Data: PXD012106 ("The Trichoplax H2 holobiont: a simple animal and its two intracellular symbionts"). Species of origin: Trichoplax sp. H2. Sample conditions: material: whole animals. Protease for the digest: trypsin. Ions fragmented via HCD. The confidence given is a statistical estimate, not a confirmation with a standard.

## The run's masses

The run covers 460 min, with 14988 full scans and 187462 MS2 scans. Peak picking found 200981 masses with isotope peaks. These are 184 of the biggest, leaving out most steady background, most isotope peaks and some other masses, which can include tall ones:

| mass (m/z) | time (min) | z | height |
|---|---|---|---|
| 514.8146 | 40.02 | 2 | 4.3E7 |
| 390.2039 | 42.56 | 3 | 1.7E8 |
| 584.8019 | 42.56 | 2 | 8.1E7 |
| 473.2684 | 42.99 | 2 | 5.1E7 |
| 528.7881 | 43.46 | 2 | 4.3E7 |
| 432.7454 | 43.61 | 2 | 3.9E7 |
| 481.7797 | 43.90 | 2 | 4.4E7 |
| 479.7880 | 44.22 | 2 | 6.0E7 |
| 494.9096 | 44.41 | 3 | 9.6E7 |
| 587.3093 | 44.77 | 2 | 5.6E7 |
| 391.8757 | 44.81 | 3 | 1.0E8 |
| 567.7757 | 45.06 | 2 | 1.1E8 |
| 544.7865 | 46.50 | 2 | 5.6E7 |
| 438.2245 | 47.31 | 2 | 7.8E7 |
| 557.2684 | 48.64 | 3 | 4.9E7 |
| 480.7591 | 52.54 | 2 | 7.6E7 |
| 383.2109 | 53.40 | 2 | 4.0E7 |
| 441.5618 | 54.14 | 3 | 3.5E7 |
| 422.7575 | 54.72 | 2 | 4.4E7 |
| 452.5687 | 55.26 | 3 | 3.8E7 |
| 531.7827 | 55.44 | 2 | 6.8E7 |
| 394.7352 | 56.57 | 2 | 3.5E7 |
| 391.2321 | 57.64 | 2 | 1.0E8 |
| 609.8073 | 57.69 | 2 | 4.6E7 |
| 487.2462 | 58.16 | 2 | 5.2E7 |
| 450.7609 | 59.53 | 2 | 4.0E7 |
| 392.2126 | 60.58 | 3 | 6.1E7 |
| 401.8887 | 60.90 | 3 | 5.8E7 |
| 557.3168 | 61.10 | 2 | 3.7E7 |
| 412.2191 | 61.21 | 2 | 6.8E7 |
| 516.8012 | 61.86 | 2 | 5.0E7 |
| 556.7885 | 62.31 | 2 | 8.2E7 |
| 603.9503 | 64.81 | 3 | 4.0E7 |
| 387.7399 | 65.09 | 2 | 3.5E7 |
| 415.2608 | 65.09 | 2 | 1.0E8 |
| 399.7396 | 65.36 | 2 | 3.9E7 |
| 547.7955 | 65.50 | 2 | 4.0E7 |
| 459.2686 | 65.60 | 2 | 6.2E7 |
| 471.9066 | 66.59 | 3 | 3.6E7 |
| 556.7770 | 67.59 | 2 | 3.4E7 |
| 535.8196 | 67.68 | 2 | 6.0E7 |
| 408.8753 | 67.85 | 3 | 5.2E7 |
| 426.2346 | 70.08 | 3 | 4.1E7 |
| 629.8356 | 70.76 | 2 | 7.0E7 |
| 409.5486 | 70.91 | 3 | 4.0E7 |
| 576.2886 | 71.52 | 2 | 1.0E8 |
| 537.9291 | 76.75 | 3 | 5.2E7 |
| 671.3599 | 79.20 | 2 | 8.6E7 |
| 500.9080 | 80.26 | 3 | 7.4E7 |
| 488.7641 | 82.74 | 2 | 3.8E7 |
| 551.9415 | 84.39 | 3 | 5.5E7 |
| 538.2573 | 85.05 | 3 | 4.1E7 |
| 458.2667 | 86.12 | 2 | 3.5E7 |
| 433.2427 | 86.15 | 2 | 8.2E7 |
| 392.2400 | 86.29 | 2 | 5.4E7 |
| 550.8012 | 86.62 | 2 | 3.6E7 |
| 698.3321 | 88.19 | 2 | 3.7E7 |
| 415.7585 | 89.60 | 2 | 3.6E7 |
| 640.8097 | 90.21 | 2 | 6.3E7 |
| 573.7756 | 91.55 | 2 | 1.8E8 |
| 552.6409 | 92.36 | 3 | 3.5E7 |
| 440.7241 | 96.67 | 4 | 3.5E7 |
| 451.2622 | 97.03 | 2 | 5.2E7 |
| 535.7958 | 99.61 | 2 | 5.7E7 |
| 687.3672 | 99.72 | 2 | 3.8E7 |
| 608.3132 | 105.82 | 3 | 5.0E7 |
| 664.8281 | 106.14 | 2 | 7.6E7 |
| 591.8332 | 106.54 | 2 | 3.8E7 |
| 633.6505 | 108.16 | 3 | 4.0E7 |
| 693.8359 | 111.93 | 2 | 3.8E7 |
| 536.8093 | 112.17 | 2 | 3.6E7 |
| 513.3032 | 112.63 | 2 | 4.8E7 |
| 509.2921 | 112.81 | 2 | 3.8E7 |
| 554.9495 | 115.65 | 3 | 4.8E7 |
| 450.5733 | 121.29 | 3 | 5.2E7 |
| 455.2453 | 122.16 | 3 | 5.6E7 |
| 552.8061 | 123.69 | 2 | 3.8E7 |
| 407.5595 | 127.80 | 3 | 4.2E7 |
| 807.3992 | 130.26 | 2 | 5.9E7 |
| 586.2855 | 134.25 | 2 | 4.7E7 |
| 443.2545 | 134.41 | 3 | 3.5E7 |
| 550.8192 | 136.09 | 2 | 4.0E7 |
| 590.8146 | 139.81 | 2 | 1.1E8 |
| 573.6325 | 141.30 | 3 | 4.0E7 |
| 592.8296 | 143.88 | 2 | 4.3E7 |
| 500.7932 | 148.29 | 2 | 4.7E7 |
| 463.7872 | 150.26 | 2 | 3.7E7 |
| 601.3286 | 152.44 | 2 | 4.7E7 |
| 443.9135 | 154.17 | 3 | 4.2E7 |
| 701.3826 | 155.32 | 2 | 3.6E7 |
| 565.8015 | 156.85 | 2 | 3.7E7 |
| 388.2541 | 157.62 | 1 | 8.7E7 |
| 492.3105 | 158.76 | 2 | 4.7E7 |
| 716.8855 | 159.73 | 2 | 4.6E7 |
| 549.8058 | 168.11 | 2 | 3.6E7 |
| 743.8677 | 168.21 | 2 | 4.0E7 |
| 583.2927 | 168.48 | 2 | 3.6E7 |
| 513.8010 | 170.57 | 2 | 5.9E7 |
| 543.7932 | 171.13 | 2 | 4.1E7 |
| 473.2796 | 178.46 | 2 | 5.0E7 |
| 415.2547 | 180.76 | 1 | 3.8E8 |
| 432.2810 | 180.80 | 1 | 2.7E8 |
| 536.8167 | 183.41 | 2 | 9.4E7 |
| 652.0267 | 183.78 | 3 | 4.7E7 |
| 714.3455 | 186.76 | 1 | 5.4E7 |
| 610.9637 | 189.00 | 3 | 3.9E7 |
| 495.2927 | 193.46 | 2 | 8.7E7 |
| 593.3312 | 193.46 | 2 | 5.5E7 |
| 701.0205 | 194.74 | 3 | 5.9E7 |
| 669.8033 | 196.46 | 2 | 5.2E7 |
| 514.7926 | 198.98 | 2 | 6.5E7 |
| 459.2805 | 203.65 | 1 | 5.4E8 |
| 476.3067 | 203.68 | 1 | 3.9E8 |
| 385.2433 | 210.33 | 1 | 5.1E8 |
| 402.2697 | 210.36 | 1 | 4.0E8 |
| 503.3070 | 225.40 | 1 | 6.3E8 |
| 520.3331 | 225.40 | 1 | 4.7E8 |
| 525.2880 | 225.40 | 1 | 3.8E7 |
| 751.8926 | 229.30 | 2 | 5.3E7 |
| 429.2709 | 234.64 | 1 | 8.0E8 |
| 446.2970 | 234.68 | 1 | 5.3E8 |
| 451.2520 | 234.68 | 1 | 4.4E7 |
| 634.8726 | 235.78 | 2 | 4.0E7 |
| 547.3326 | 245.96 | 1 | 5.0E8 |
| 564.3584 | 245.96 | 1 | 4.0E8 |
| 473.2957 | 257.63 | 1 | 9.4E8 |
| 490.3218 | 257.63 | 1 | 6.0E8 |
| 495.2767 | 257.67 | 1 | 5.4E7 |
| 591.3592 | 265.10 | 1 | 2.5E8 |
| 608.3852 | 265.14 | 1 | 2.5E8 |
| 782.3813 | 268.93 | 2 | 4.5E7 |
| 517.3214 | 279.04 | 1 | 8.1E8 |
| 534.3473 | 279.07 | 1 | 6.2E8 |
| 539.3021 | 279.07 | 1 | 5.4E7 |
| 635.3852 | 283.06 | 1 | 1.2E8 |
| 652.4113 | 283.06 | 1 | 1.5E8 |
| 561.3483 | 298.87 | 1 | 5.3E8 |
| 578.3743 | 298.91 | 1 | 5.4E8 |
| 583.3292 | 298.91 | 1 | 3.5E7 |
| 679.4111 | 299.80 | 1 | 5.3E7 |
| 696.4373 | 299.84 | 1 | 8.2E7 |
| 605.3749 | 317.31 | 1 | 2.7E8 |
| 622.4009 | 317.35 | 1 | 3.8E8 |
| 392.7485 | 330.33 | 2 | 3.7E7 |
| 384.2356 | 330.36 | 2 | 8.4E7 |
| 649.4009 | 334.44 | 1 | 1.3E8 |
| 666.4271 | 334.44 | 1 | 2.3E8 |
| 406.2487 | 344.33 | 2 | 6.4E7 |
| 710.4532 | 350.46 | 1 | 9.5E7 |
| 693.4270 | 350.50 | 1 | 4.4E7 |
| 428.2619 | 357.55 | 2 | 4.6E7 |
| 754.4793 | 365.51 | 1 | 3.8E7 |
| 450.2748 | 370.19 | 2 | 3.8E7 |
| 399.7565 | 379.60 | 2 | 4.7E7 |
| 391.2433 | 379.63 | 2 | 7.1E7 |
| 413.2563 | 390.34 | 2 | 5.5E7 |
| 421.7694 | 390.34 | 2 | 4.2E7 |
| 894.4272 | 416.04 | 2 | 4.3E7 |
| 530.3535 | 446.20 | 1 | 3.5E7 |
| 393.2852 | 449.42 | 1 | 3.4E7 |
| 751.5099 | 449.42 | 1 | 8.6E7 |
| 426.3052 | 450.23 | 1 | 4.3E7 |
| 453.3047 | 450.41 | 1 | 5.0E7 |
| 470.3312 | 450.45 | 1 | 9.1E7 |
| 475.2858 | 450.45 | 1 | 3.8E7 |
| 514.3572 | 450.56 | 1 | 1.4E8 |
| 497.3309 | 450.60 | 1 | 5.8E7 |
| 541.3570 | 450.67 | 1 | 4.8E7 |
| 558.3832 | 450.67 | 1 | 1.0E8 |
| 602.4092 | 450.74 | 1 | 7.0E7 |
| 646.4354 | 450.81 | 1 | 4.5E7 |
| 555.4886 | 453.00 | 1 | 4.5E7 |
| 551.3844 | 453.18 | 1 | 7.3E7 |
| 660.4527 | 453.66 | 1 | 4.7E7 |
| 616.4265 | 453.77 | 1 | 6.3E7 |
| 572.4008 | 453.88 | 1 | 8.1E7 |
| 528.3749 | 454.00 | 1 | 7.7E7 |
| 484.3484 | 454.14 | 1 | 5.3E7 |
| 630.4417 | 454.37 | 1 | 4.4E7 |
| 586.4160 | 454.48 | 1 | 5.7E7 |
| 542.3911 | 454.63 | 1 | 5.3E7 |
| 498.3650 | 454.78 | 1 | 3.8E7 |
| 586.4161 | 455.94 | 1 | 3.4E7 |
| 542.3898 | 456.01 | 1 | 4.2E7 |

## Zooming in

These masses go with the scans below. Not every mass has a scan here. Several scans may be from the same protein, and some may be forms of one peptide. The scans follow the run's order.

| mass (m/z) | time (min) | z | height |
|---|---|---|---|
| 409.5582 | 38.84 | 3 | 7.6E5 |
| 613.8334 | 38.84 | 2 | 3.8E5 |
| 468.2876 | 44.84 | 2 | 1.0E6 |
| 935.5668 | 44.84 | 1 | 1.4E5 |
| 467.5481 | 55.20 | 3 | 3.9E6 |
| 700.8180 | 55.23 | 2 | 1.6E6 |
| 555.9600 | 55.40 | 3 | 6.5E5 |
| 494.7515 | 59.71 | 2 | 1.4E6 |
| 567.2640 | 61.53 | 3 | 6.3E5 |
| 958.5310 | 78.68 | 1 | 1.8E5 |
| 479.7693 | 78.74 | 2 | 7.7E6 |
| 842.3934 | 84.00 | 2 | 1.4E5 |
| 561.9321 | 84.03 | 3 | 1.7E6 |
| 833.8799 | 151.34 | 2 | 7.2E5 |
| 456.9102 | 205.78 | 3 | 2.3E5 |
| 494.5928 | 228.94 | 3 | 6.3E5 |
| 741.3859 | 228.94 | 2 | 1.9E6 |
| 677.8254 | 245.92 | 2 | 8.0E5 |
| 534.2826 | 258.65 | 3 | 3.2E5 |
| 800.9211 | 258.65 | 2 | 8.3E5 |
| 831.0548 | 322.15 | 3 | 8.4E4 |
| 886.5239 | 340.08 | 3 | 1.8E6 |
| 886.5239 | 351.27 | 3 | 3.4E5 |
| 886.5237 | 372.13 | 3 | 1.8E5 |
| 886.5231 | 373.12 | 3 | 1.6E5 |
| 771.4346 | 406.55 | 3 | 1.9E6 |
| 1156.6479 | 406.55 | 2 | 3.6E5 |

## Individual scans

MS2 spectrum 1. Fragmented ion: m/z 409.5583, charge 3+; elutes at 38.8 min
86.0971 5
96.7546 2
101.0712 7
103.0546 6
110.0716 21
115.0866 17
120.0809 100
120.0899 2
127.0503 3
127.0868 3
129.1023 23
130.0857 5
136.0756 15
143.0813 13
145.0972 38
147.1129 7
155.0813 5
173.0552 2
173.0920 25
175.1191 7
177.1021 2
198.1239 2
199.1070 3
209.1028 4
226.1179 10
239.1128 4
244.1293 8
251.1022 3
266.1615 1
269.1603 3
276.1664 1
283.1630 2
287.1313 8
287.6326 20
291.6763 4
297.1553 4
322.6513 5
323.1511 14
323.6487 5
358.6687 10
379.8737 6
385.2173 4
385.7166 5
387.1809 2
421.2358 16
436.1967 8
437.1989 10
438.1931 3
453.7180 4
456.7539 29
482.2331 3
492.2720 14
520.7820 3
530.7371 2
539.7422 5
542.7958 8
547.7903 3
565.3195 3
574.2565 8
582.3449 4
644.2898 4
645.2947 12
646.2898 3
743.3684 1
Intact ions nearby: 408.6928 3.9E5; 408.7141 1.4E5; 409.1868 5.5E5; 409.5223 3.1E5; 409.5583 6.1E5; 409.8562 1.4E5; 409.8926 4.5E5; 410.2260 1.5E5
Best hit: AATAAASTPGRPR (confident)
Protein: RAD51 interacting motif domain-containing protein (TRIADDRAFT_61403, B3SAW4, Trichoplax adhaerens)
Marked peaks: 115.09 [a2] | 143.08 [b2] | 175.12 [y1] | 226.12 [b3-18] | 244.13 [b3] | 283.16 [y5-17^2+] | 291.68 [y5^2+] | 297.16 [b4-18] | 385.72 [y7^2+] | 421.24 [y8^2+] | 456.75 [y9^2+] | 492.27 [y10^2+] | 542.80 [y11^2+] | 565.32 [y5-17] | 582.34 [y5]

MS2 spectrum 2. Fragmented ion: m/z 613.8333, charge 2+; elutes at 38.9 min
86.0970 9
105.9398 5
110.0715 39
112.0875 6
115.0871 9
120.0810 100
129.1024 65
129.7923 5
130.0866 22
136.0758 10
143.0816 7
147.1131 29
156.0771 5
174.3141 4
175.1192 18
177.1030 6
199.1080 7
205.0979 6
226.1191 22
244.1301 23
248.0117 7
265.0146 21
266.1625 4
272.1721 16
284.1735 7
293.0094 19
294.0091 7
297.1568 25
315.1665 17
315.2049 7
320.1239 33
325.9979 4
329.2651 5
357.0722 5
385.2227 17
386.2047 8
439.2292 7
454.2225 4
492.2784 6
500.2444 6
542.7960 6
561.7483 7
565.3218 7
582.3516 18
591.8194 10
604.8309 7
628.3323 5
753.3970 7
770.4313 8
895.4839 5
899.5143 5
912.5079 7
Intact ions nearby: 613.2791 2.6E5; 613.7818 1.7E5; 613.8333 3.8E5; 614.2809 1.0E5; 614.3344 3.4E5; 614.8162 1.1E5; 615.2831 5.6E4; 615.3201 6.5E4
The same neutral mass as scan 1, in a different charge state and at about the same time. Shared peaks include scan 1's b2, b3, y1, y5, y10^2+ and y11^2+.
Best hit: AATAAASTPGRPR (confident)
Protein: RAD51 interacting motif domain-containing protein (TRIADDRAFT_61403, B3SAW4, Trichoplax adhaerens)
Marked peaks: 112.09 [imm. R-17] | 115.09 [a2] | 143.08 [b2] | 175.12 [y1] | 226.12 [b3-18] | 244.13 [b3] | 272.17 [y2] | 297.16 [b4-18] | 315.17 [b4] | 386.20 [b5] | 439.23 [b6-18] | 492.28 [y10^2+] | 542.80 [y11^2+] | 565.32 [y5-17] | 582.35 [y5] | 604.83 [p-18^2+] | 753.40 [y7-17] | 770.43 [y7] | 895.48 [y9-17] | 912.51 [y9]

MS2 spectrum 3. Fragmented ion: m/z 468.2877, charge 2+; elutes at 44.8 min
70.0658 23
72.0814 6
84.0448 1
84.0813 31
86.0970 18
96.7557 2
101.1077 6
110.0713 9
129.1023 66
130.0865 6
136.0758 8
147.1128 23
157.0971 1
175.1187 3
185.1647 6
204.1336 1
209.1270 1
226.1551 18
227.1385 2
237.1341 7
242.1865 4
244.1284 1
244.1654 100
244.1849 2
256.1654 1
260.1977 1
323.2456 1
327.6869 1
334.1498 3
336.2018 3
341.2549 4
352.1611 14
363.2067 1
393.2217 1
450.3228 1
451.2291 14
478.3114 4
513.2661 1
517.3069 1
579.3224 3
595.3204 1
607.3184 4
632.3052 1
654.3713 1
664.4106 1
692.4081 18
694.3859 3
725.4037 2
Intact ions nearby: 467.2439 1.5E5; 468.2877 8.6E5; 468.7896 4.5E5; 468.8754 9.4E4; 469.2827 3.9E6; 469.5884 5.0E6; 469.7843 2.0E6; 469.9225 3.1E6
Best hit: LKVHVDPK (confident)
Protein: Uncharacterized protein (TRIADDRAFT_62006, B3SCK6, Trichoplax adhaerens)
Marked peaks: 70.07 [imm. P] | 72.08 [imm. V] | 84.08 [imm. K-17] | 86.10 [imm. L/I] | 101.11 [imm. K] | 110.07 [imm. H] | 129.10 [y1-18] | 130.09 [y1-17] | 147.11 [y1] | 226.16 [y2-18] | 227.14 [y2-17] | 237.13 [int VH] | 242.19 [b2] | 244.17 [y2] | 323.25 [b3-18] | 336.20 [int VHV] | 341.25 [b3] | 352.16 [int HVD] | 451.23 [int VHVD] | 478.31 [b4] | 595.32 [y5] | 664.41 [a6] | 692.41 [b6] | 694.39 [y6]

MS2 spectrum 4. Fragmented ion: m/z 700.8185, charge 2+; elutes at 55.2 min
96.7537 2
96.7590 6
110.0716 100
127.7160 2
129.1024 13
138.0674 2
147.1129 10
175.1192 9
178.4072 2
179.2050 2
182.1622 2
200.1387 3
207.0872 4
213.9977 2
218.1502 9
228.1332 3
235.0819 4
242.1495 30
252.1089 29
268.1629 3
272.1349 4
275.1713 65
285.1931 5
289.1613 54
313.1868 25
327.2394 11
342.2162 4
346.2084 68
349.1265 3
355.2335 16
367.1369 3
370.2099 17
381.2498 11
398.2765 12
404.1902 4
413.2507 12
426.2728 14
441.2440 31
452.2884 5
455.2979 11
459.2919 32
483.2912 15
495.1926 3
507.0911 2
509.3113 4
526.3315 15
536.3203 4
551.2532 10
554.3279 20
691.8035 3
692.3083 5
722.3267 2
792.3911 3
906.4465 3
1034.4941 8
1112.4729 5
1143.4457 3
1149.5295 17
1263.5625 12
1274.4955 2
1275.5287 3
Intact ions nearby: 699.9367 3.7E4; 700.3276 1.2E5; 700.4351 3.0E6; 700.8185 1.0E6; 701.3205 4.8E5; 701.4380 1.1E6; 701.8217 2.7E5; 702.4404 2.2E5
Best hit: HNDQNLQFDNR (confident)
Protein: Uncharacterized protein (TRIADDRAFT_62006, B3SCK6, Trichoplax adhaerens)
Marked peaks: 110.07 [imm. H] | 175.12 [y1] | 235.08 [b2-17] | 252.11 [b2] | 272.13 [y2-17] | 289.16 [y2] | 349.13 [b3-18] | 367.14 [b3] | 404.19 [y3] | 495.19 [b4] | 551.25 [y4] | 691.80 [p-18^2+] | 692.31 [p-17^2+] | 722.33 [b6] | 792.39 [y6] | 906.45 [y7] | 1034.49 [y8] | 1112.47 [b9] | 1149.53 [y9] | 1263.56 [y10]

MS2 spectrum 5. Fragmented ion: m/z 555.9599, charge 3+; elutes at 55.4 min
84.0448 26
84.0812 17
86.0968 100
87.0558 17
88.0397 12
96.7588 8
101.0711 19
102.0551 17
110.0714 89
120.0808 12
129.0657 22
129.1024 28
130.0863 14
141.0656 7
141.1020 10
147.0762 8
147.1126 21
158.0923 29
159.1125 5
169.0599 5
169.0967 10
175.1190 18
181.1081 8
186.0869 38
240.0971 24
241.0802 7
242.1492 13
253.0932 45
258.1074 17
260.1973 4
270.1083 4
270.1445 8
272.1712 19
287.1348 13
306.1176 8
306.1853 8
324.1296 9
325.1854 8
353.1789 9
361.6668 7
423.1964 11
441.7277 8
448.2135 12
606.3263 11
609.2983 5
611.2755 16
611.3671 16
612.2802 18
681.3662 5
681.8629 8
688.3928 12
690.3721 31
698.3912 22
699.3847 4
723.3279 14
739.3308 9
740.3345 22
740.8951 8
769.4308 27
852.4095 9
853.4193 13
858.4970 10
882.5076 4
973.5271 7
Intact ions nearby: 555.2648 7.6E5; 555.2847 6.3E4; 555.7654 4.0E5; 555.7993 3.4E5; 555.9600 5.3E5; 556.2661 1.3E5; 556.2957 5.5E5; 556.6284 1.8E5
Best hit: NATPATNNLASPNKPR (confident)
Protein: RAD51 interacting motif domain-containing protein (TRIADDRAFT_61403, B3SAW4, Trichoplax adhaerens)
Marked peaks: 84.08 [imm. K-17] | 86.10 [imm. L/I] | 87.06 [a1] | 158.09 [a2] | 169.06 [b2-17] | 175.12 [y1] | 186.09 [b2] | 270.11 [b3-17] | 270.14 [int ATP] | 272.17 [y2] | 287.13 [b3] | 306.19 [y5^2+] | 606.33 [y11^2+] | 611.37 [y5] | 681.37 [y6-17] | 681.86 [y13-17^2+] | 690.37 [y13^2+] | 698.39 [y6] | 740.90 [y14^2+] | 769.43 [y7] | 882.51 [y8]

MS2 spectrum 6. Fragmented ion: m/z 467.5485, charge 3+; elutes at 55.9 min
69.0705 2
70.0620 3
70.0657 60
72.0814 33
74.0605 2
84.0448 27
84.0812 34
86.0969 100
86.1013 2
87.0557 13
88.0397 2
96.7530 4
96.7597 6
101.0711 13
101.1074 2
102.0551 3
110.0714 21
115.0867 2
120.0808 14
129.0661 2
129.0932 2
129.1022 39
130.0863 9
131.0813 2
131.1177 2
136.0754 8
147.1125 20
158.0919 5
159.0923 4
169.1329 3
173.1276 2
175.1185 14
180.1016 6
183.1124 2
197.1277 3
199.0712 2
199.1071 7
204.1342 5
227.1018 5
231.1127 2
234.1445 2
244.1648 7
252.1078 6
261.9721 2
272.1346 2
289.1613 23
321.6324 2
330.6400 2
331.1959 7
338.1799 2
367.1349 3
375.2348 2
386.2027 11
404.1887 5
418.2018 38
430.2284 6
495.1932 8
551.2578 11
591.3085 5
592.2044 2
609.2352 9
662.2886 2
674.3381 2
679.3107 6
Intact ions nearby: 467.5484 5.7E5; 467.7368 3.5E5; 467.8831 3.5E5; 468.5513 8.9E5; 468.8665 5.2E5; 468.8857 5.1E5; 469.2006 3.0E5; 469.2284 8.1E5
Same neutral mass as scan 4, in a different charge state. Shared peaks include that scan's b2, b3, b4, y1, y2, y3 and y4.
Best hit: HNDQNLQFDNR (confident)
Protein: Uncharacterized protein (TRIADDRAFT_62006, B3SCK6, Trichoplax adhaerens)
Marked peaks: 84.04 [imm. Q-17] | 86.10 [imm. L/I] | 87.06 [imm. N] | 88.04 [imm. D] | 101.07 [imm. Q] | 110.07 [imm. H] | 120.08 [imm. F] | 158.09 [y1-17] | 175.12 [y1] | 252.11 [b2] | 272.13 [y2-17] | 289.16 [y2] | 367.13 [b3] | 404.19 [y3] | 495.19 [b4] | 551.26 [y4] | 592.20 [b5-17] | 609.24 [b5] | 662.29 [y5-17] | 679.31 [y5]

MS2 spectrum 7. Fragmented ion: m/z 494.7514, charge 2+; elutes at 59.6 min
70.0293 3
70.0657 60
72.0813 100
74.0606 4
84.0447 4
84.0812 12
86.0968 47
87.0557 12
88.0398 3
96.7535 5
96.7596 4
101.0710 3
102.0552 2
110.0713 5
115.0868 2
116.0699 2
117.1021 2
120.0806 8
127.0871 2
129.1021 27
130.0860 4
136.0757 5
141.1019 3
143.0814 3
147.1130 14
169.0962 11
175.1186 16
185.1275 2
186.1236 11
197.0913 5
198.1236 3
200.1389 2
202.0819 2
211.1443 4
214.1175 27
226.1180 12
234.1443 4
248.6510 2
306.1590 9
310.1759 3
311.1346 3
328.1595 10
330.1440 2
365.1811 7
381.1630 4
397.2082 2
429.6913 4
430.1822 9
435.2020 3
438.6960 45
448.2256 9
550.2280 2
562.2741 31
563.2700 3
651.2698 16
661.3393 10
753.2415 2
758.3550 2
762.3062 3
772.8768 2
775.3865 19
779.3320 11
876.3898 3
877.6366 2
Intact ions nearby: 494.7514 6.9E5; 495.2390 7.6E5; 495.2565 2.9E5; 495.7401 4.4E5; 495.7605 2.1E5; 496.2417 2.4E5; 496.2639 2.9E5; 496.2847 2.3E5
Best hit: VNNVNSWR (confident)
Protein: Uncharacterized protein (TRIADDRAFT_62006, B3SCK6, Trichoplax adhaerens)
Marked peaks: 72.08 [imm. V] | 87.06 [imm. N] | 175.12 [y1] | 186.12 [a2] | 197.09 [b2-17] | 214.12 [b2] | 311.13 [b3-17] | 328.16 [b3] | 448.23 [y3] | 562.27 [y4] | 661.34 [y5] | 758.36 [y6-17] | 775.39 [y6]

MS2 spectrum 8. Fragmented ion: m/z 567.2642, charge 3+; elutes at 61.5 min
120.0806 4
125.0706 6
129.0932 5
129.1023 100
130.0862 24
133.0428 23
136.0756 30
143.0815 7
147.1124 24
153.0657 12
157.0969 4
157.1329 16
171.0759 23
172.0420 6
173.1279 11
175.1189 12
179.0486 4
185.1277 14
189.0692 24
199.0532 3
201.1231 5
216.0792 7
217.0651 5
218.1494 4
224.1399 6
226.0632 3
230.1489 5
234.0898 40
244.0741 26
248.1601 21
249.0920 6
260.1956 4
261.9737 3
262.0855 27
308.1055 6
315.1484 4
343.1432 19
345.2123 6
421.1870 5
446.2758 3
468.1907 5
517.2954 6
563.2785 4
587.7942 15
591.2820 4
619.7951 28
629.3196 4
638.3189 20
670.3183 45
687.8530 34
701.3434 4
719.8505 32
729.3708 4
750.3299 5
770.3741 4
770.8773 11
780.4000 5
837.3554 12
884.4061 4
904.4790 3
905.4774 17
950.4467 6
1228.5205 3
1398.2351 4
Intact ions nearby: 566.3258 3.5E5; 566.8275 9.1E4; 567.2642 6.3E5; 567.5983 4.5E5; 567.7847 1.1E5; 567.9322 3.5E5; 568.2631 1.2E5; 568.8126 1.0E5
Best hit: C(+57.02)TVTGGPRPDM(+15.99)TYTK (confident)
Protein: Uncharacterized protein (TRIADDRAFT_62006, B3SCK6, Trichoplax adhaerens)
Marked peaks: 129.10 [y1-18] | 130.09 [y1-17] | 133.04 [a1] | 136.08 [imm. Y] | 147.11 [y1] | 173.13 [int TV-28] | 201.12 [int TV] | 230.15 [y2-18] | 234.09 [a2] | 244.07 [b2-18] | 248.16 [y2] | 249.09 [int M(+15.99)T] | 262.09 [b2] | 343.14 [b3-18] | 587.79 [y11-64^2+] | 591.28 [y10^2+] | 619.80 [y11^2+] | 638.32 [y12-64^2+] | 670.32 [y12^2+] | 687.85 [y13-64^2+] | 719.85 [y13^2+] | 770.37 [y14^2+]

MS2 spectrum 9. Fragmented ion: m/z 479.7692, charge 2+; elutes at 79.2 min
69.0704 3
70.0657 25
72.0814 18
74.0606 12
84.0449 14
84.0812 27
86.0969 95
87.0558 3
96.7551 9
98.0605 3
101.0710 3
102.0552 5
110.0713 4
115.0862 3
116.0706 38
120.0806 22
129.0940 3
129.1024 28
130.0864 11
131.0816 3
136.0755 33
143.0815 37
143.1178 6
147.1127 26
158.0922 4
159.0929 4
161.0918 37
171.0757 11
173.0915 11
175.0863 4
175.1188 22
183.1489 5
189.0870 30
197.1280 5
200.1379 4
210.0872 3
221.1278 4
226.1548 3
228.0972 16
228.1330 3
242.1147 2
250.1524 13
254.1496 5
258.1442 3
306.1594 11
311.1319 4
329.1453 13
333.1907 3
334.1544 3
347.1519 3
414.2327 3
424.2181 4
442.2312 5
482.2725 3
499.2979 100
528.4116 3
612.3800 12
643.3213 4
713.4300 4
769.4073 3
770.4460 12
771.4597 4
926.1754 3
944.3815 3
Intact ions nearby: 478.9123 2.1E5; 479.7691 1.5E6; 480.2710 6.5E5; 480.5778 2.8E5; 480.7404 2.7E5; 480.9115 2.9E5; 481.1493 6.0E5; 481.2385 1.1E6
Best hit: STGTLPINR (confident)
Protein: Uncharacterized protein (TRIADDRAFT_62006, B3SCK6, Trichoplax adhaerens)
Marked peaks: 70.07 [imm. P] | 74.06 [imm. T] | 86.10 [imm. L/I] | 87.06 [imm. N] | 158.09 [y1-17] | 161.09 [a2] | 171.08 [b2-18] | 175.12 [y1] | 189.09 [b2] | 200.14 [int IN-28] | 228.10 [b3-18] | 228.13 [int IN] | 250.15 [y4^2+] | 329.15 [b4-18] | 347.15 [b4] | 442.23 [b5-18] | 482.27 [y4-17] | 499.30 [y4] | 612.38 [y5] | 713.43 [y6] | 770.45 [y7]

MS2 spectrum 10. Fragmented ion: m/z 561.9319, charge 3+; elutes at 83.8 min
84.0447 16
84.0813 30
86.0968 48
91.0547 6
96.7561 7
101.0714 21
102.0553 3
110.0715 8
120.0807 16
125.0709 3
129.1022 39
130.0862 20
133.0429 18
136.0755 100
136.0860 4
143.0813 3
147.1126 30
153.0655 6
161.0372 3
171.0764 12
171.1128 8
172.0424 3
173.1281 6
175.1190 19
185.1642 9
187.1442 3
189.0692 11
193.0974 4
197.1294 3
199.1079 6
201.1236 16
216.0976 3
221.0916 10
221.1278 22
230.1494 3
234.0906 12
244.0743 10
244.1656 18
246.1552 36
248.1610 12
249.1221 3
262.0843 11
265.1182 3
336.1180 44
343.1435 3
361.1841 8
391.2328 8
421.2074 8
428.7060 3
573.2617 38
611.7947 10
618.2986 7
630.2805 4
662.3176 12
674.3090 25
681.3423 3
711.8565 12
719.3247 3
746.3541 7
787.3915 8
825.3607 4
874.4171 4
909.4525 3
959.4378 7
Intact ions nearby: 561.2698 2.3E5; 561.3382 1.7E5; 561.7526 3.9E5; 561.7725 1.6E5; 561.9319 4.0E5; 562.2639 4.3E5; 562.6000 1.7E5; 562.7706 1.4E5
Relative to scan 8, the neutral mass is about 16.00 Da lighter. Shared peaks include scan 8's b2, y1 and y2. Shifted by that mass, divided by the ion's charge: that scan's y11^2+ to 611.79, y12^2+ to 662.32, y13^2+ to 711.86.
Best hit: C(+57.02)TVTGGPRPDMTYTK (fairly confident)
Protein: Uncharacterized protein (TRIADDRAFT_62006, B3SCK6, Trichoplax adhaerens)
Marked peaks: 84.08 [imm. K-17] | 129.10 [y1-18] | 130.09 [y1-17] | 133.04 [a1] | 136.08 [imm. Y] | 147.11 [y1] | 216.10 [int TGG] | 230.15 [y2-18] | 234.09 [a2] | 244.07 [b2-18] | 248.16 [y2] | 262.08 [b2] | 343.14 [b3-18] | 611.79 [y11^2+] | 662.32 [y12^2+] | 711.86 [y13^2+]
Likely co-fragmented peptide: YGDITPDDAR [z=2] - 175.12 [y1] | 221.09 [b2] | 246.16 [y2] | 336.12 [b3] | 361.18 [y3] | 573.26 [y5] | 674.31 [y6] | 787.39 [y7] | 959.44 [y9]

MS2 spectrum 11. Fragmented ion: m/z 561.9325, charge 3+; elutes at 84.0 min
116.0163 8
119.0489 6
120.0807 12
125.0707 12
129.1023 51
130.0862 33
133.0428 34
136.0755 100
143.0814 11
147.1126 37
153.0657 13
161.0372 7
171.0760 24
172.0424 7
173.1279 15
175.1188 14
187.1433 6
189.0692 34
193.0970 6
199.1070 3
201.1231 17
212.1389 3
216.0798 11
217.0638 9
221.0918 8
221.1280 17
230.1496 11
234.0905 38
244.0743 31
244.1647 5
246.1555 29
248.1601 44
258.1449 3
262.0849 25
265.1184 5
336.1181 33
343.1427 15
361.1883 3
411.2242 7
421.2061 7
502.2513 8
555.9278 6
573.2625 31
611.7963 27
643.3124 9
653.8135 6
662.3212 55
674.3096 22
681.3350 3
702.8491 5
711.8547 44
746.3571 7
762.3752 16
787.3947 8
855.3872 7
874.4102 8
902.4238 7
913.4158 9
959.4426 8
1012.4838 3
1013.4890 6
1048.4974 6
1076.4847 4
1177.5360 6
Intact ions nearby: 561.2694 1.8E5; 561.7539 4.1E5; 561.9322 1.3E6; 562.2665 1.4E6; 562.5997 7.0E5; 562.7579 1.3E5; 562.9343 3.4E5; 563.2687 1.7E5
The same precursor as scan 10 and at about the same time. Shared peaks include scan 10's b2, y1, y2, y11^2+, y12^2+ and y13^2+.
Best hit: C(+57.02)TVTGGPRPDMTYTK (confident)
Protein: Uncharacterized protein (TRIADDRAFT_62006, B3SCK6, Trichoplax adhaerens)
Marked peaks: 129.10 [y1-18] | 130.09 [y1-17] | 133.04 [a1] | 136.08 [imm. Y] | 147.11 [y1] | 173.13 [int TV-28] | 201.12 [int TV] | 230.15 [y2-18] | 234.09 [a2] | 244.07 [b2-18] | 248.16 [y2] | 258.14 [int VTG] | 262.08 [b2] | 265.12 [int TY] | 343.14 [b3-18] | 411.22 [y3] | 555.93 [p-18^3+] | 611.80 [y11^2+] | 643.31 [y5] | 653.81 [y12-17^2+] | 662.32 [y12^2+] | 702.85 [y13-18^2+] | 711.85 [y13^2+] | 762.38 [y14^2+] | 855.39 [y7]
Likely co-fragmented peptide: YGDITPDDAR [z=2] - 175.12 [y1] | 221.09 [b2] | 246.16 [y2] | 336.12 [b3] | 573.26 [y5] | 674.31 [y6] | 787.39 [y7] | 902.42 [y8] | 959.44 [y9]

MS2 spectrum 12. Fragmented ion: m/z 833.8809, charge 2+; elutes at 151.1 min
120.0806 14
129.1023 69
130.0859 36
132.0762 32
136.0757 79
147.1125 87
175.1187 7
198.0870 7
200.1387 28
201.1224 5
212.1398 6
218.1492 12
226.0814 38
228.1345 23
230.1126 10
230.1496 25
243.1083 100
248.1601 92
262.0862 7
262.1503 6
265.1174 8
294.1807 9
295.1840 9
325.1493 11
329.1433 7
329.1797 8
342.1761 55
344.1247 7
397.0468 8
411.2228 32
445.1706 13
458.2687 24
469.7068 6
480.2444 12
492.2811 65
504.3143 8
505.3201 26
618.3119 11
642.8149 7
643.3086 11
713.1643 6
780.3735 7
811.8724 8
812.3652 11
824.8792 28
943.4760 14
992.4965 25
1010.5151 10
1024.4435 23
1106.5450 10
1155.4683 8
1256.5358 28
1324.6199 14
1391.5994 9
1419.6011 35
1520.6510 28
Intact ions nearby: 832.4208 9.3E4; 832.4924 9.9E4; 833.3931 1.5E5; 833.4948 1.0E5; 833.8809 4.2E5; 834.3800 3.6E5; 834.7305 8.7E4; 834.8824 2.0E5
Compared with scan 11, this peptide measures about 17.03 Da lighter. Recurring here: scan 11's y1, y2, y3 and y5.
Best hit: C(+39.99)TVTGGPRPDMTYTK (leaning)
Protein: Uncharacterized protein (TRIADDRAFT_62006, B3SCK6, Trichoplax adhaerens), if the peptide is right
Marked peaks: 129.10 [y1-18] | 130.09 [y1-17] | 136.08 [imm. Y] | 147.11 [y1] | 201.12 [int TV] | 230.15 [y2-18] | 248.16 [y2] | 265.12 [int TY] | 344.12 [b3] | 411.22 [y3] | 445.17 [b4] | 643.31 [y5] | 812.37 [b8] | 824.88 [p-18^2+] | 1024.44 [b10] | 1256.54 [b12] | 1391.60 [a13] | 1419.60 [b13] | 1520.65 [b14]

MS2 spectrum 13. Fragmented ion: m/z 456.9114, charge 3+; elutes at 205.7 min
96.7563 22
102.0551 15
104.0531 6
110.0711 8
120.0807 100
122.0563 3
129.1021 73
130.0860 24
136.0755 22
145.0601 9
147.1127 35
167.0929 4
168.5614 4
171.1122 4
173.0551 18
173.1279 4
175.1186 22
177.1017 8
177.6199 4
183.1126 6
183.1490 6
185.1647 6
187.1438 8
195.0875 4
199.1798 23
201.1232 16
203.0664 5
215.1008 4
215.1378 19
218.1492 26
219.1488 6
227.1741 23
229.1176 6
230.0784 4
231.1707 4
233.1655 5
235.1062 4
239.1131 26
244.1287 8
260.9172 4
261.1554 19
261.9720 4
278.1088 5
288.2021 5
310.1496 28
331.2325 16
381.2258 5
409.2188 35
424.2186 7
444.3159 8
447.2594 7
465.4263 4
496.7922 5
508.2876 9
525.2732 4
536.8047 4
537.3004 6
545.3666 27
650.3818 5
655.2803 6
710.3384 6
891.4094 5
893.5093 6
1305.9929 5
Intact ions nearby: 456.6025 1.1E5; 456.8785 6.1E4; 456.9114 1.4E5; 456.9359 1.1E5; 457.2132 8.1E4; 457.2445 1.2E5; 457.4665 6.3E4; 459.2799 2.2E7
Best hit: DGGFVDKLLYNK (confident)
Protein: Uncharacterized protein (TRIADDRAFT_62006, B3SCK6, Trichoplax adhaerens)
Marked peaks: 120.08 [imm. F] | 129.10 [y1-18] | 130.09 [y1-17] | 136.08 [imm. Y] | 145.06 [a2] | 147.11 [y1] | 173.06 [b2] | 230.08 [b3] | 244.13 [y2-17] | 261.16 [y2] | 381.23 [y6-17^2+] | 424.22 [y3] | 447.26 [y7^2+] | 496.79 [y8^2+] | 537.30 [y4] | 650.38 [y5] | 893.51 [y7]
Likely co-fragmented peptide: THAVVSDLTLLAK [z=3] - 218.15 [y2] | 239.11 [b2] | 310.15 [b3] | 331.23 [y3] | 409.22 [b4] | 444.32 [y4] | 508.29 [b5] | 545.37 [y5]

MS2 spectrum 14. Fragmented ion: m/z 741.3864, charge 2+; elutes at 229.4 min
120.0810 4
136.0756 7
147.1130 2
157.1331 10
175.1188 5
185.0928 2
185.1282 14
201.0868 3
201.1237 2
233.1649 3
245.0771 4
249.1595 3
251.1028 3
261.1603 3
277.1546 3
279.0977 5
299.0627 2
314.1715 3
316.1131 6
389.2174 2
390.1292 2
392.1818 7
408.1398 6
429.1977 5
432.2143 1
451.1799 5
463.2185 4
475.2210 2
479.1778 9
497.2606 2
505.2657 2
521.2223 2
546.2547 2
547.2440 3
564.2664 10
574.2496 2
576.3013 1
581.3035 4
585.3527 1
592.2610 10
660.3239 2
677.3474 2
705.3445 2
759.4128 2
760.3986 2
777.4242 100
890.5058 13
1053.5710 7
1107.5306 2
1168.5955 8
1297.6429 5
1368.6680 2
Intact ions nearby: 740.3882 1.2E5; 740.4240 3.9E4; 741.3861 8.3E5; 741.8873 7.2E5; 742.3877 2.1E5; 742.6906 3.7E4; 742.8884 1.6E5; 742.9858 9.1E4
Best hit: IAEDYIPVSATFR (confident)
Protein: Uncharacterized protein (TRIADDRAFT_62006, B3SCK6, Trichoplax adhaerens)
Marked peaks: 120.08 [imm. F] | 136.08 [imm. Y] | 157.13 [a2] | 175.12 [y1] | 185.13 [b2] | 201.09 [int AE] | 245.08 [int ED] | 249.16 [int YI-28] | 251.10 [int DY-28] | 277.15 [int YI] | 279.10 [int DY] | 314.17 [b3] | 316.11 [int AED] | 389.22 [y7^2+] | 390.13 [int EDY-18] | 392.18 [int DYI] | 408.14 [int EDY] | 429.20 [b4] | 479.18 [int AEDY] | 521.22 [int EDYI] | 564.27 [a5] | 574.25 [b5-18] | 581.30 [y5] | 592.26 [b5] | 677.35 [a6] | 705.34 [b6] | 759.41 [y7-18] | 760.40 [y7-17] | 777.42 [y7] | 890.51 [y8] | 1053.57 [y9] | 1168.60 [y10] | 1297.64 [y11] | 1368.67 [y12]

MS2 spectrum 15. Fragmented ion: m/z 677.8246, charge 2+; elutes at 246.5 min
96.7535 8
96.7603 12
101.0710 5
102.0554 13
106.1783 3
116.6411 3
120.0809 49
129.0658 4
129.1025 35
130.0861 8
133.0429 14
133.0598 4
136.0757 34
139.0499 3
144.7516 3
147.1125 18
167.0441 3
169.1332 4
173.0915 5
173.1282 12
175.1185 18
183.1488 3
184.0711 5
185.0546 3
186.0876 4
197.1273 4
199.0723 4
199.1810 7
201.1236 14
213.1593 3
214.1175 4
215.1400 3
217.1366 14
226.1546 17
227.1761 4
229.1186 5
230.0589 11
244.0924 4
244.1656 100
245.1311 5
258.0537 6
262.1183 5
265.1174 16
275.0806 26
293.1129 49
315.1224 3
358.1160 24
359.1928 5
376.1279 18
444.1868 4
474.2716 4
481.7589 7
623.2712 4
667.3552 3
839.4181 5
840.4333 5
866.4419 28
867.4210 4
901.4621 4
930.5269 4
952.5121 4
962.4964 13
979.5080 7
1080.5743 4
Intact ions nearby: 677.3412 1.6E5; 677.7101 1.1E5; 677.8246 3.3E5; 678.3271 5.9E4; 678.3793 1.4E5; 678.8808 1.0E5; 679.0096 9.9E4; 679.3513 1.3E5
Best hit: C(+57.02)NTIFNVFDPK (confident)
Protein: Uncharacterized protein (TRIADDRAFT_62006, B3SCK6, Trichoplax adhaerens)
Marked peaks: 120.08 [imm. F] | 129.10 [y1-18] | 130.09 [y1-17] | 133.04 [a1] | 147.11 [y1] | 197.13 [int TI-18] | 214.12 [int NV] | 215.14 [int TI] | 226.15 [y2-18] | 244.17 [y2] | 258.05 [b2-17] | 262.12 [int FN] | 275.08 [b2] | 358.12 [b3-18] | 359.19 [y3] | 376.13 [b3] | 474.27 [int IFNV] | 866.44 [y7] | 962.50 [y8-17] | 1080.57 [y9]

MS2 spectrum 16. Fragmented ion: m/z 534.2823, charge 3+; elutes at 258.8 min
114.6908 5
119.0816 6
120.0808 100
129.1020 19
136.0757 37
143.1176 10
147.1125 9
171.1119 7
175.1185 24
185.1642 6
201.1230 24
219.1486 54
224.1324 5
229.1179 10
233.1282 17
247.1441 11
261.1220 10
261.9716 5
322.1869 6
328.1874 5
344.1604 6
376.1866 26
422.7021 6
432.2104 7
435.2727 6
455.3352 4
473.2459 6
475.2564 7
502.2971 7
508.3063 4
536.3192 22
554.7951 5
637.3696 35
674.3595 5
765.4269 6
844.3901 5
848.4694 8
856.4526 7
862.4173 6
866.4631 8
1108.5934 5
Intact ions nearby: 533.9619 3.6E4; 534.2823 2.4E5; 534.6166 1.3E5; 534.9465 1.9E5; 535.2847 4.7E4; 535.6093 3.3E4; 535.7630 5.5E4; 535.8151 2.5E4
Best hit: FVEVPYTQTTLFR (confident)
Protein: Uncharacterized protein (TRIADDRAFT_62006, B3SCK6, Trichoplax adhaerens)
Marked peaks: 120.08 [imm. F] | 136.08 [imm. Y] | 175.12 [y1] | 201.12 [int VE-28] | 219.15 [a2] | 229.12 [int VE] | 233.13 [int PY-28] | 247.14 [b2] | 261.12 [int PY] | 322.19 [y2] | 328.19 [int VEV] | 376.19 [b3] | 432.21 [int TQTT] | 435.27 [y3] | 475.26 [b4] | 536.32 [y4] | 554.80 [y9-18^2+] | 637.37 [y5] | 765.43 [y6] | 848.47 [y7-18] | 866.46 [y7] | 1108.59 [y9-18]

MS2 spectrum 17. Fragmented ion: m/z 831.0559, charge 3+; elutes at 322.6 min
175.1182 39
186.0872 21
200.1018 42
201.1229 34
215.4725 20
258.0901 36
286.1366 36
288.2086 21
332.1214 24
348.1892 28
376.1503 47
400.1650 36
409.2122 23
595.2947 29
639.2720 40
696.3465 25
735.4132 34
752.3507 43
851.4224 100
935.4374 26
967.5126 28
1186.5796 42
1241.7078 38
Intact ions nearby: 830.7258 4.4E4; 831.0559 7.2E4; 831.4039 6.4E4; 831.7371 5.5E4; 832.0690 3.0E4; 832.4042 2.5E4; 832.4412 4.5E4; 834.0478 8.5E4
Best hit: THDEGVIVPC(+57.02)AATGDGTITYAWR isolated at M+1 (fairly confident)
Protein: Uncharacterized protein (TRIADDRAFT_62006, B3SCK6, Trichoplax adhaerens)
Marked peaks: 175.12 [y1] | 286.14 [int EGV] | 400.17 [int PC(+57.02)AA] | 595.29 [y4] | 639.27 [b6] | 696.35 [y5] | 752.35 [b7] | 851.42 [b8] | 967.51 [y8]

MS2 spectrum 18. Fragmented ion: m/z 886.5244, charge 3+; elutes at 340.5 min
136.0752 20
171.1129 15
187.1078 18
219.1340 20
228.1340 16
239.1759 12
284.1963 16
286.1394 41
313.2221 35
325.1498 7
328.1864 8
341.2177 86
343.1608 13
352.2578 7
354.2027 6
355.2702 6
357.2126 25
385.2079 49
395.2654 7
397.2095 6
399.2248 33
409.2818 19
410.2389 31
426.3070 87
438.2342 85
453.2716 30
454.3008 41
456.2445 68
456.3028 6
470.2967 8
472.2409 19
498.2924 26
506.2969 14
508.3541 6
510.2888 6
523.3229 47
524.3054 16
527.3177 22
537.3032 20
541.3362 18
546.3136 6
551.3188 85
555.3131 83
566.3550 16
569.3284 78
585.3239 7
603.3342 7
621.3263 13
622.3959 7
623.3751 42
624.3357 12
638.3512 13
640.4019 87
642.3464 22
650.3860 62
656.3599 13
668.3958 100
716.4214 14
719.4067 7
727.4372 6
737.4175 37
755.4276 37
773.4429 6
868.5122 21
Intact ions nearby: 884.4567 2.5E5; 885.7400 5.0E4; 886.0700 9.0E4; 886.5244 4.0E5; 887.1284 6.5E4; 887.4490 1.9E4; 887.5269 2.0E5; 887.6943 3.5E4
Best hit: INLDKIKPNRPRPRWNVTVVNK (tentative)
Protein: RAD51 interacting motif domain-containing protein (TRIADDRAFT_61403, B3SAW4, Trichoplax adhaerens), if the peptide is right
Marked peaks: 228.13 [b2] | 313.22 [a3] | 341.22 [b3] | 343.16 [int NLD] | 357.21 [int LDK] | 438.23 [b4-18] | 453.27 [b8-17^2+] | 456.24 [b4] | 470.30 [int LDKI] | 524.31 [int NRPR] | 773.44 [y7]

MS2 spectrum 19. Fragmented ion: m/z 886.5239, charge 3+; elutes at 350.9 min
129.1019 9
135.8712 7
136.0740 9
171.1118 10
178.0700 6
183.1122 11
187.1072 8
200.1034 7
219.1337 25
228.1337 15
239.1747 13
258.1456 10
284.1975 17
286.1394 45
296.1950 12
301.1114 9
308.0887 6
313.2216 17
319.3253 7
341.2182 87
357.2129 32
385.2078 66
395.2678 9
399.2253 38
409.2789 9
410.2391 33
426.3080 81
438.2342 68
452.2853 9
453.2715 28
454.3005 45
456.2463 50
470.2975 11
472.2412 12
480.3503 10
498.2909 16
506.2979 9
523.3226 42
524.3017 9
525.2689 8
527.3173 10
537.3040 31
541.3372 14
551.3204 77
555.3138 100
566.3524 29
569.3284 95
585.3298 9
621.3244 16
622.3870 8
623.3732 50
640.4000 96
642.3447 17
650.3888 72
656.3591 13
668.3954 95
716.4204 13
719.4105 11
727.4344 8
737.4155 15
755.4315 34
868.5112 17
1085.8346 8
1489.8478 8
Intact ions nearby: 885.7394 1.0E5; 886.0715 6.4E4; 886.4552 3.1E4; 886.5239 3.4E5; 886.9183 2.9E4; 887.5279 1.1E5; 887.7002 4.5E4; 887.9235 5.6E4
Best hit: INLDKIKPNRPRPRWNVTVVNK (tentative)
Protein: RAD51 interacting motif domain-containing protein (TRIADDRAFT_61403, B3SAW4, Trichoplax adhaerens), if the peptide is right
Marked peaks: 129.10 [y1-18] | 228.13 [b2] | 313.22 [a3] | 341.22 [b3] | 438.23 [b4-18] | 453.27 [b8-17^2+] | 456.25 [b4] | 755.43 [y7-18] | 868.51 [y14^2+]

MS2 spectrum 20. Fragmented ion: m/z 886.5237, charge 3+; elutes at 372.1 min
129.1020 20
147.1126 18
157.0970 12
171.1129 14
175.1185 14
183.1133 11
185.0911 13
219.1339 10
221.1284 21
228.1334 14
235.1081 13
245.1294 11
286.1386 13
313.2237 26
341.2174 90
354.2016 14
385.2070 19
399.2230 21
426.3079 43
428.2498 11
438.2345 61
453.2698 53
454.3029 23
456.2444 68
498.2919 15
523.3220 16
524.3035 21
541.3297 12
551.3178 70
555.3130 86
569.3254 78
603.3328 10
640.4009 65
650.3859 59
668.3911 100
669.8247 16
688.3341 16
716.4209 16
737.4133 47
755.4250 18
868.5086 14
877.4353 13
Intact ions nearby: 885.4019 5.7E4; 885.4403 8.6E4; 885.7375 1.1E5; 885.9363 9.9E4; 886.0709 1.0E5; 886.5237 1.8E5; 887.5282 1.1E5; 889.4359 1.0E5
Best hit: INLDKIKPNRPRPRWNVTVVNK (tentative)
Protein: RAD51 interacting motif domain-containing protein (TRIADDRAFT_61403, B3SAW4, Trichoplax adhaerens), if the peptide is right
Marked peaks: 129.10 [y1-18] | 147.11 [y1] | 228.13 [b2] | 313.22 [a3] | 341.22 [b3] | 428.25 [a4] | 438.23 [b4-18] | 456.24 [b4] | 524.30 [int NRPR]

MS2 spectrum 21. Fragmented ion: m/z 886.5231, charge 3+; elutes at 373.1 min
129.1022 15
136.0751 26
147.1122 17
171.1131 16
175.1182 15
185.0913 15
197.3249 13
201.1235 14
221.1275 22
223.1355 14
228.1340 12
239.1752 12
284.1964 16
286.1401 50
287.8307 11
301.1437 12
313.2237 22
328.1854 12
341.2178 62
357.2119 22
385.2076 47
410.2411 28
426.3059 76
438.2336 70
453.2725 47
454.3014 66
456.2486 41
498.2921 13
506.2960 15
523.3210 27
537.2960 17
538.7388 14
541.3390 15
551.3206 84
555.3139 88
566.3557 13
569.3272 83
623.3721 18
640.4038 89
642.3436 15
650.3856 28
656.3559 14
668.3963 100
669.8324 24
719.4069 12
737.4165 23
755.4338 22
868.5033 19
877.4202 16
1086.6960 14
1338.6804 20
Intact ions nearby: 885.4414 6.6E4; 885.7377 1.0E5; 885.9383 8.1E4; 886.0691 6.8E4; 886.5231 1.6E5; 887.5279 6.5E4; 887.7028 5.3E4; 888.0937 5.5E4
Best hit: INLDKIKPNRPRPRWNVTVVNK (tentative)
Protein: RAD51 interacting motif domain-containing protein (TRIADDRAFT_61403, B3SAW4, Trichoplax adhaerens), if the peptide is right
Marked peaks: 129.10 [y1-18] | 147.11 [y1] | 228.13 [b2] | 313.22 [a3] | 341.22 [b3] | 438.23 [b4-18] | 453.27 [b8-17^2+] | 456.25 [b4] | 755.43 [y7-18] | 868.50 [y14^2+]

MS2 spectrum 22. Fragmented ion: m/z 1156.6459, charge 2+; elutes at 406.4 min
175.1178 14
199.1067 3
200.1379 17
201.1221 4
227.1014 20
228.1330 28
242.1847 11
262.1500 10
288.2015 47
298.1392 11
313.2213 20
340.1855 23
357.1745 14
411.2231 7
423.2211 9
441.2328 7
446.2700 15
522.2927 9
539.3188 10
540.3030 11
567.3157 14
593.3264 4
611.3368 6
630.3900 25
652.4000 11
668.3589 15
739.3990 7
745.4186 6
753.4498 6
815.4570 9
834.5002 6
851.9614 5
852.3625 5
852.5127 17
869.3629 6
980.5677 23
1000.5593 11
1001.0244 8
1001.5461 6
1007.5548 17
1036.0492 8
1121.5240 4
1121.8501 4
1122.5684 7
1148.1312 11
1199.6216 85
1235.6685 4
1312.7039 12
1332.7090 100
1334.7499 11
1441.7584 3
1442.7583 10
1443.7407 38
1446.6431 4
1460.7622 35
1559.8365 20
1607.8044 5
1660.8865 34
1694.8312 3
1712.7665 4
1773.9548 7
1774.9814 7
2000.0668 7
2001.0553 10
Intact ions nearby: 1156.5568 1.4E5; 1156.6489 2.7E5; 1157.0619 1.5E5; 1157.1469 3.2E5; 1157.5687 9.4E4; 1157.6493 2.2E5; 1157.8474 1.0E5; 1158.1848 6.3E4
Best hit: LKAPEITVQPIDYVDALAISR (confident)
Protein: Uncharacterized protein (TRIADDRAFT_62006, B3SCK6, Trichoplax adhaerens)
Marked peaks: 175.12 [y1] | 199.11 [int PE-28] | 200.14 [int KA] | 201.12 [int TV] | 227.10 [int PE] | 228.13 [int VQ] | 242.18 [b2] | 262.15 [y2] | 298.14 [int APE] | 313.22 [b3] | 340.19 [int PEI] | 411.22 [int APEI] | 441.23 [int PEIT] | 446.27 [y4] | 522.29 [b5-17] | 539.32 [b5] | 540.30 [int PEITV] | 630.39 [y6] | 652.40 [b6] | 668.36 [int PEITVQ] | 745.42 [y7] | 753.45 [b7] | 834.50 [b8-18] | 852.51 [b8] | 980.57 [b9] | 1007.55 [y9] | 1036.05 [y19^2+] | 1122.57 [y10] | 1148.13 [p-17^2+] | 1235.67 [y11] | 1332.71 [y12] | 1442.76 [y13-18] | 1443.74 [y13-17] | 1460.76 [y13] | 1559.84 [y14] | 1660.89 [y15] | 1773.95 [y16] | 2000.07 [y18] | 2001.06 [y18 isotope]

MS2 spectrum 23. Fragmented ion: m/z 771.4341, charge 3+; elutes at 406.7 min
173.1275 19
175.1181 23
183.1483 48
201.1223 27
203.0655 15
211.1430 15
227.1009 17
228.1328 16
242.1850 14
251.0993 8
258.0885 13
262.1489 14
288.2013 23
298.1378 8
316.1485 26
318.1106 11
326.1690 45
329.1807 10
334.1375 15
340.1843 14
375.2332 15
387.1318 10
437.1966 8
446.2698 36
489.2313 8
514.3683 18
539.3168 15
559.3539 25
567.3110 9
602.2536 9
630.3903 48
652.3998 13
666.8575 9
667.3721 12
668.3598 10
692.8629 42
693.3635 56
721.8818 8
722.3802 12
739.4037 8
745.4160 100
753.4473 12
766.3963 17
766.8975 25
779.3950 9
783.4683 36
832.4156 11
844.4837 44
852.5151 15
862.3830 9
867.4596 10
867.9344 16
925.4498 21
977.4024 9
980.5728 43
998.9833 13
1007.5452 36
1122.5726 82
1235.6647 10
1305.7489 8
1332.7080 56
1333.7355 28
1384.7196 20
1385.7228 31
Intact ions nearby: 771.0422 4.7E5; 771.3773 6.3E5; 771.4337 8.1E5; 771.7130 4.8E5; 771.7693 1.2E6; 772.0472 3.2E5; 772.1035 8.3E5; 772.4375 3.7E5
The same neutral mass as scan 22, in a different charge state and at about the same time. Shared peaks include that scan's y2, y4, y6, y7, y9, y10, y11 and y12.
Best hit: LKAPEITVQPIDYVDALAISR (confident)
Protein: Uncharacterized protein (TRIADDRAFT_62006, B3SCK6, Trichoplax adhaerens)
Marked peaks: 173.13 [int TV-28] | 175.12 [y1] | 183.15 [int PI-28] | 201.12 [int TV] | 211.14 [int PI] | 227.10 [int PE] | 228.13 [int VQ] | 242.19 [b2] | 262.15 [y2] | 298.14 [int APE] | 326.17 [int PID] | 329.18 [int TVQ] | 340.18 [int PEI] | 375.23 [y3] | 446.27 [y4] | 489.23 [int PIDY] | 539.32 [b5] | 559.35 [y5] | 630.39 [y6] | 652.40 [b6] | 666.86 [y12^2+] | 668.36 [int PEITVQ] | 721.88 [y13-18^2+] | 722.38 [y13-17^2+] | 745.42 [y7] | 753.45 [b7] | 844.48 [y8] | 852.52 [b8] | 980.57 [b9] | 1007.55 [y9] | 1122.57 [y10] | 1235.66 [y11] | 1332.71 [y12]

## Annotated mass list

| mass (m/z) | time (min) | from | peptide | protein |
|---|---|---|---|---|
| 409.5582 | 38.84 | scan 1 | AATAAASTPGRPR | RAD51 interacting motif domain-containing protein (B3SAW4) |
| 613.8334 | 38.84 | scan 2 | AATAAASTPGRPR | RAD51 interacting motif domain-containing protein (B3SAW4) |
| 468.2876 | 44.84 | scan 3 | LKVHVDPK | Uncharacterized protein (B3SCK6) |
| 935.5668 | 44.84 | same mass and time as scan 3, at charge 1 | LKVHVDPK | Uncharacterized protein (B3SCK6) |
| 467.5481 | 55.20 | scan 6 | HNDQNLQFDNR | Uncharacterized protein (B3SCK6) |
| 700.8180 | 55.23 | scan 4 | HNDQNLQFDNR | Uncharacterized protein (B3SCK6) |
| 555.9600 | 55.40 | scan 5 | NATPATNNLASPNKPR | RAD51 interacting motif domain-containing protein (B3SAW4) |
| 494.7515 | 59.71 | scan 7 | VNNVNSWR | Uncharacterized protein (B3SCK6) |
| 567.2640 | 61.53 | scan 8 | C(+57.02)TVTGGPRPDM(+15.99)TYTK | Uncharacterized protein (B3SCK6) |
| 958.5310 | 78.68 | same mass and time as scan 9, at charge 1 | STGTLPINR | Uncharacterized protein (B3SCK6) |
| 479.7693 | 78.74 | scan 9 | STGTLPINR | Uncharacterized protein (B3SCK6) |
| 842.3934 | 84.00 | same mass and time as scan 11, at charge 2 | C(+57.02)TVTGGPRPDMTYTK | Uncharacterized protein (B3SCK6) |
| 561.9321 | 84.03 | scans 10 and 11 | C(+57.02)TVTGGPRPDMTYTK | Uncharacterized protein (B3SCK6) |
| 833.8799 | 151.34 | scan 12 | C(+39.99)TVTGGPRPDMTYTK (uncertain) | Uncharacterized protein (B3SCK6), if the peptide is right |
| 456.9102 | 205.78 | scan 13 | DGGFVDKLLYNK | Uncharacterized protein (B3SCK6) |
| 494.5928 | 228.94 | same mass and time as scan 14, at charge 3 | IAEDYIPVSATFR | Uncharacterized protein (B3SCK6) |
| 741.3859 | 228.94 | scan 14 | IAEDYIPVSATFR | Uncharacterized protein (B3SCK6) |
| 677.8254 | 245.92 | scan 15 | C(+57.02)NTIFNVFDPK | Uncharacterized protein (B3SCK6) |
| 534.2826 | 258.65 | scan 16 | FVEVPYTQTTLFR | Uncharacterized protein (B3SCK6) |
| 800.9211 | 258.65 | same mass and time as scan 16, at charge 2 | FVEVPYTQTTLFR | Uncharacterized protein (B3SCK6) |
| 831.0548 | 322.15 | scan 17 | THDEGVIVPC(+57.02)AATGDGTITYAWR isolated at M+1 | Uncharacterized protein (B3SCK6) |
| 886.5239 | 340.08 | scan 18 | INLDKIKPNRPRPRWNVTVVNK (only a guess) | RAD51 interacting motif domain-containing protein (B3SAW4), if the peptide is right |
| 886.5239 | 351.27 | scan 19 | INLDKIKPNRPRPRWNVTVVNK (only a guess) | RAD51 interacting motif domain-containing protein (B3SAW4), if the peptide is right |
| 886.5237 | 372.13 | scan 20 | INLDKIKPNRPRPRWNVTVVNK (uncertain) | RAD51 interacting motif domain-containing protein (B3SAW4), if the peptide is right |
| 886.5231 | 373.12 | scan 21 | INLDKIKPNRPRPRWNVTVVNK (uncertain) | RAD51 interacting motif domain-containing protein (B3SAW4), if the peptide is right |
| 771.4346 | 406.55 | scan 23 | LKAPEITVQPIDYVDALAISR | Uncharacterized protein (B3SCK6) |
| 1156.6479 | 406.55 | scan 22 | LKAPEITVQPIDYVDALAISR | Uncharacterized protein (B3SCK6) |

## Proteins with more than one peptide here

- Scans 1, 2 and 5: 2 peptides of RAD51 interacting motif domain-containing protein (TRIADDRAFT_61403, B3SAW4, Trichoplax adhaerens). These scans cover residues 52-67 and 148-160 of its 354 residues. Scans 18, 19, 20 and 21 may belong here too.
- Scans 3, 4, 6, 7, 8, 9, 10, 11, 13, 14, 15, 16, 17, 22 and 23: 11 peptides of Uncharacterized protein (TRIADDRAFT_62006, B3SCK6, Trichoplax adhaerens). These scans cover residues 58-112, 231-241, 306-314, 354-361, 452-464, 472-498 and 681-701 of its 1318 residues. Scan 12 may belong here too.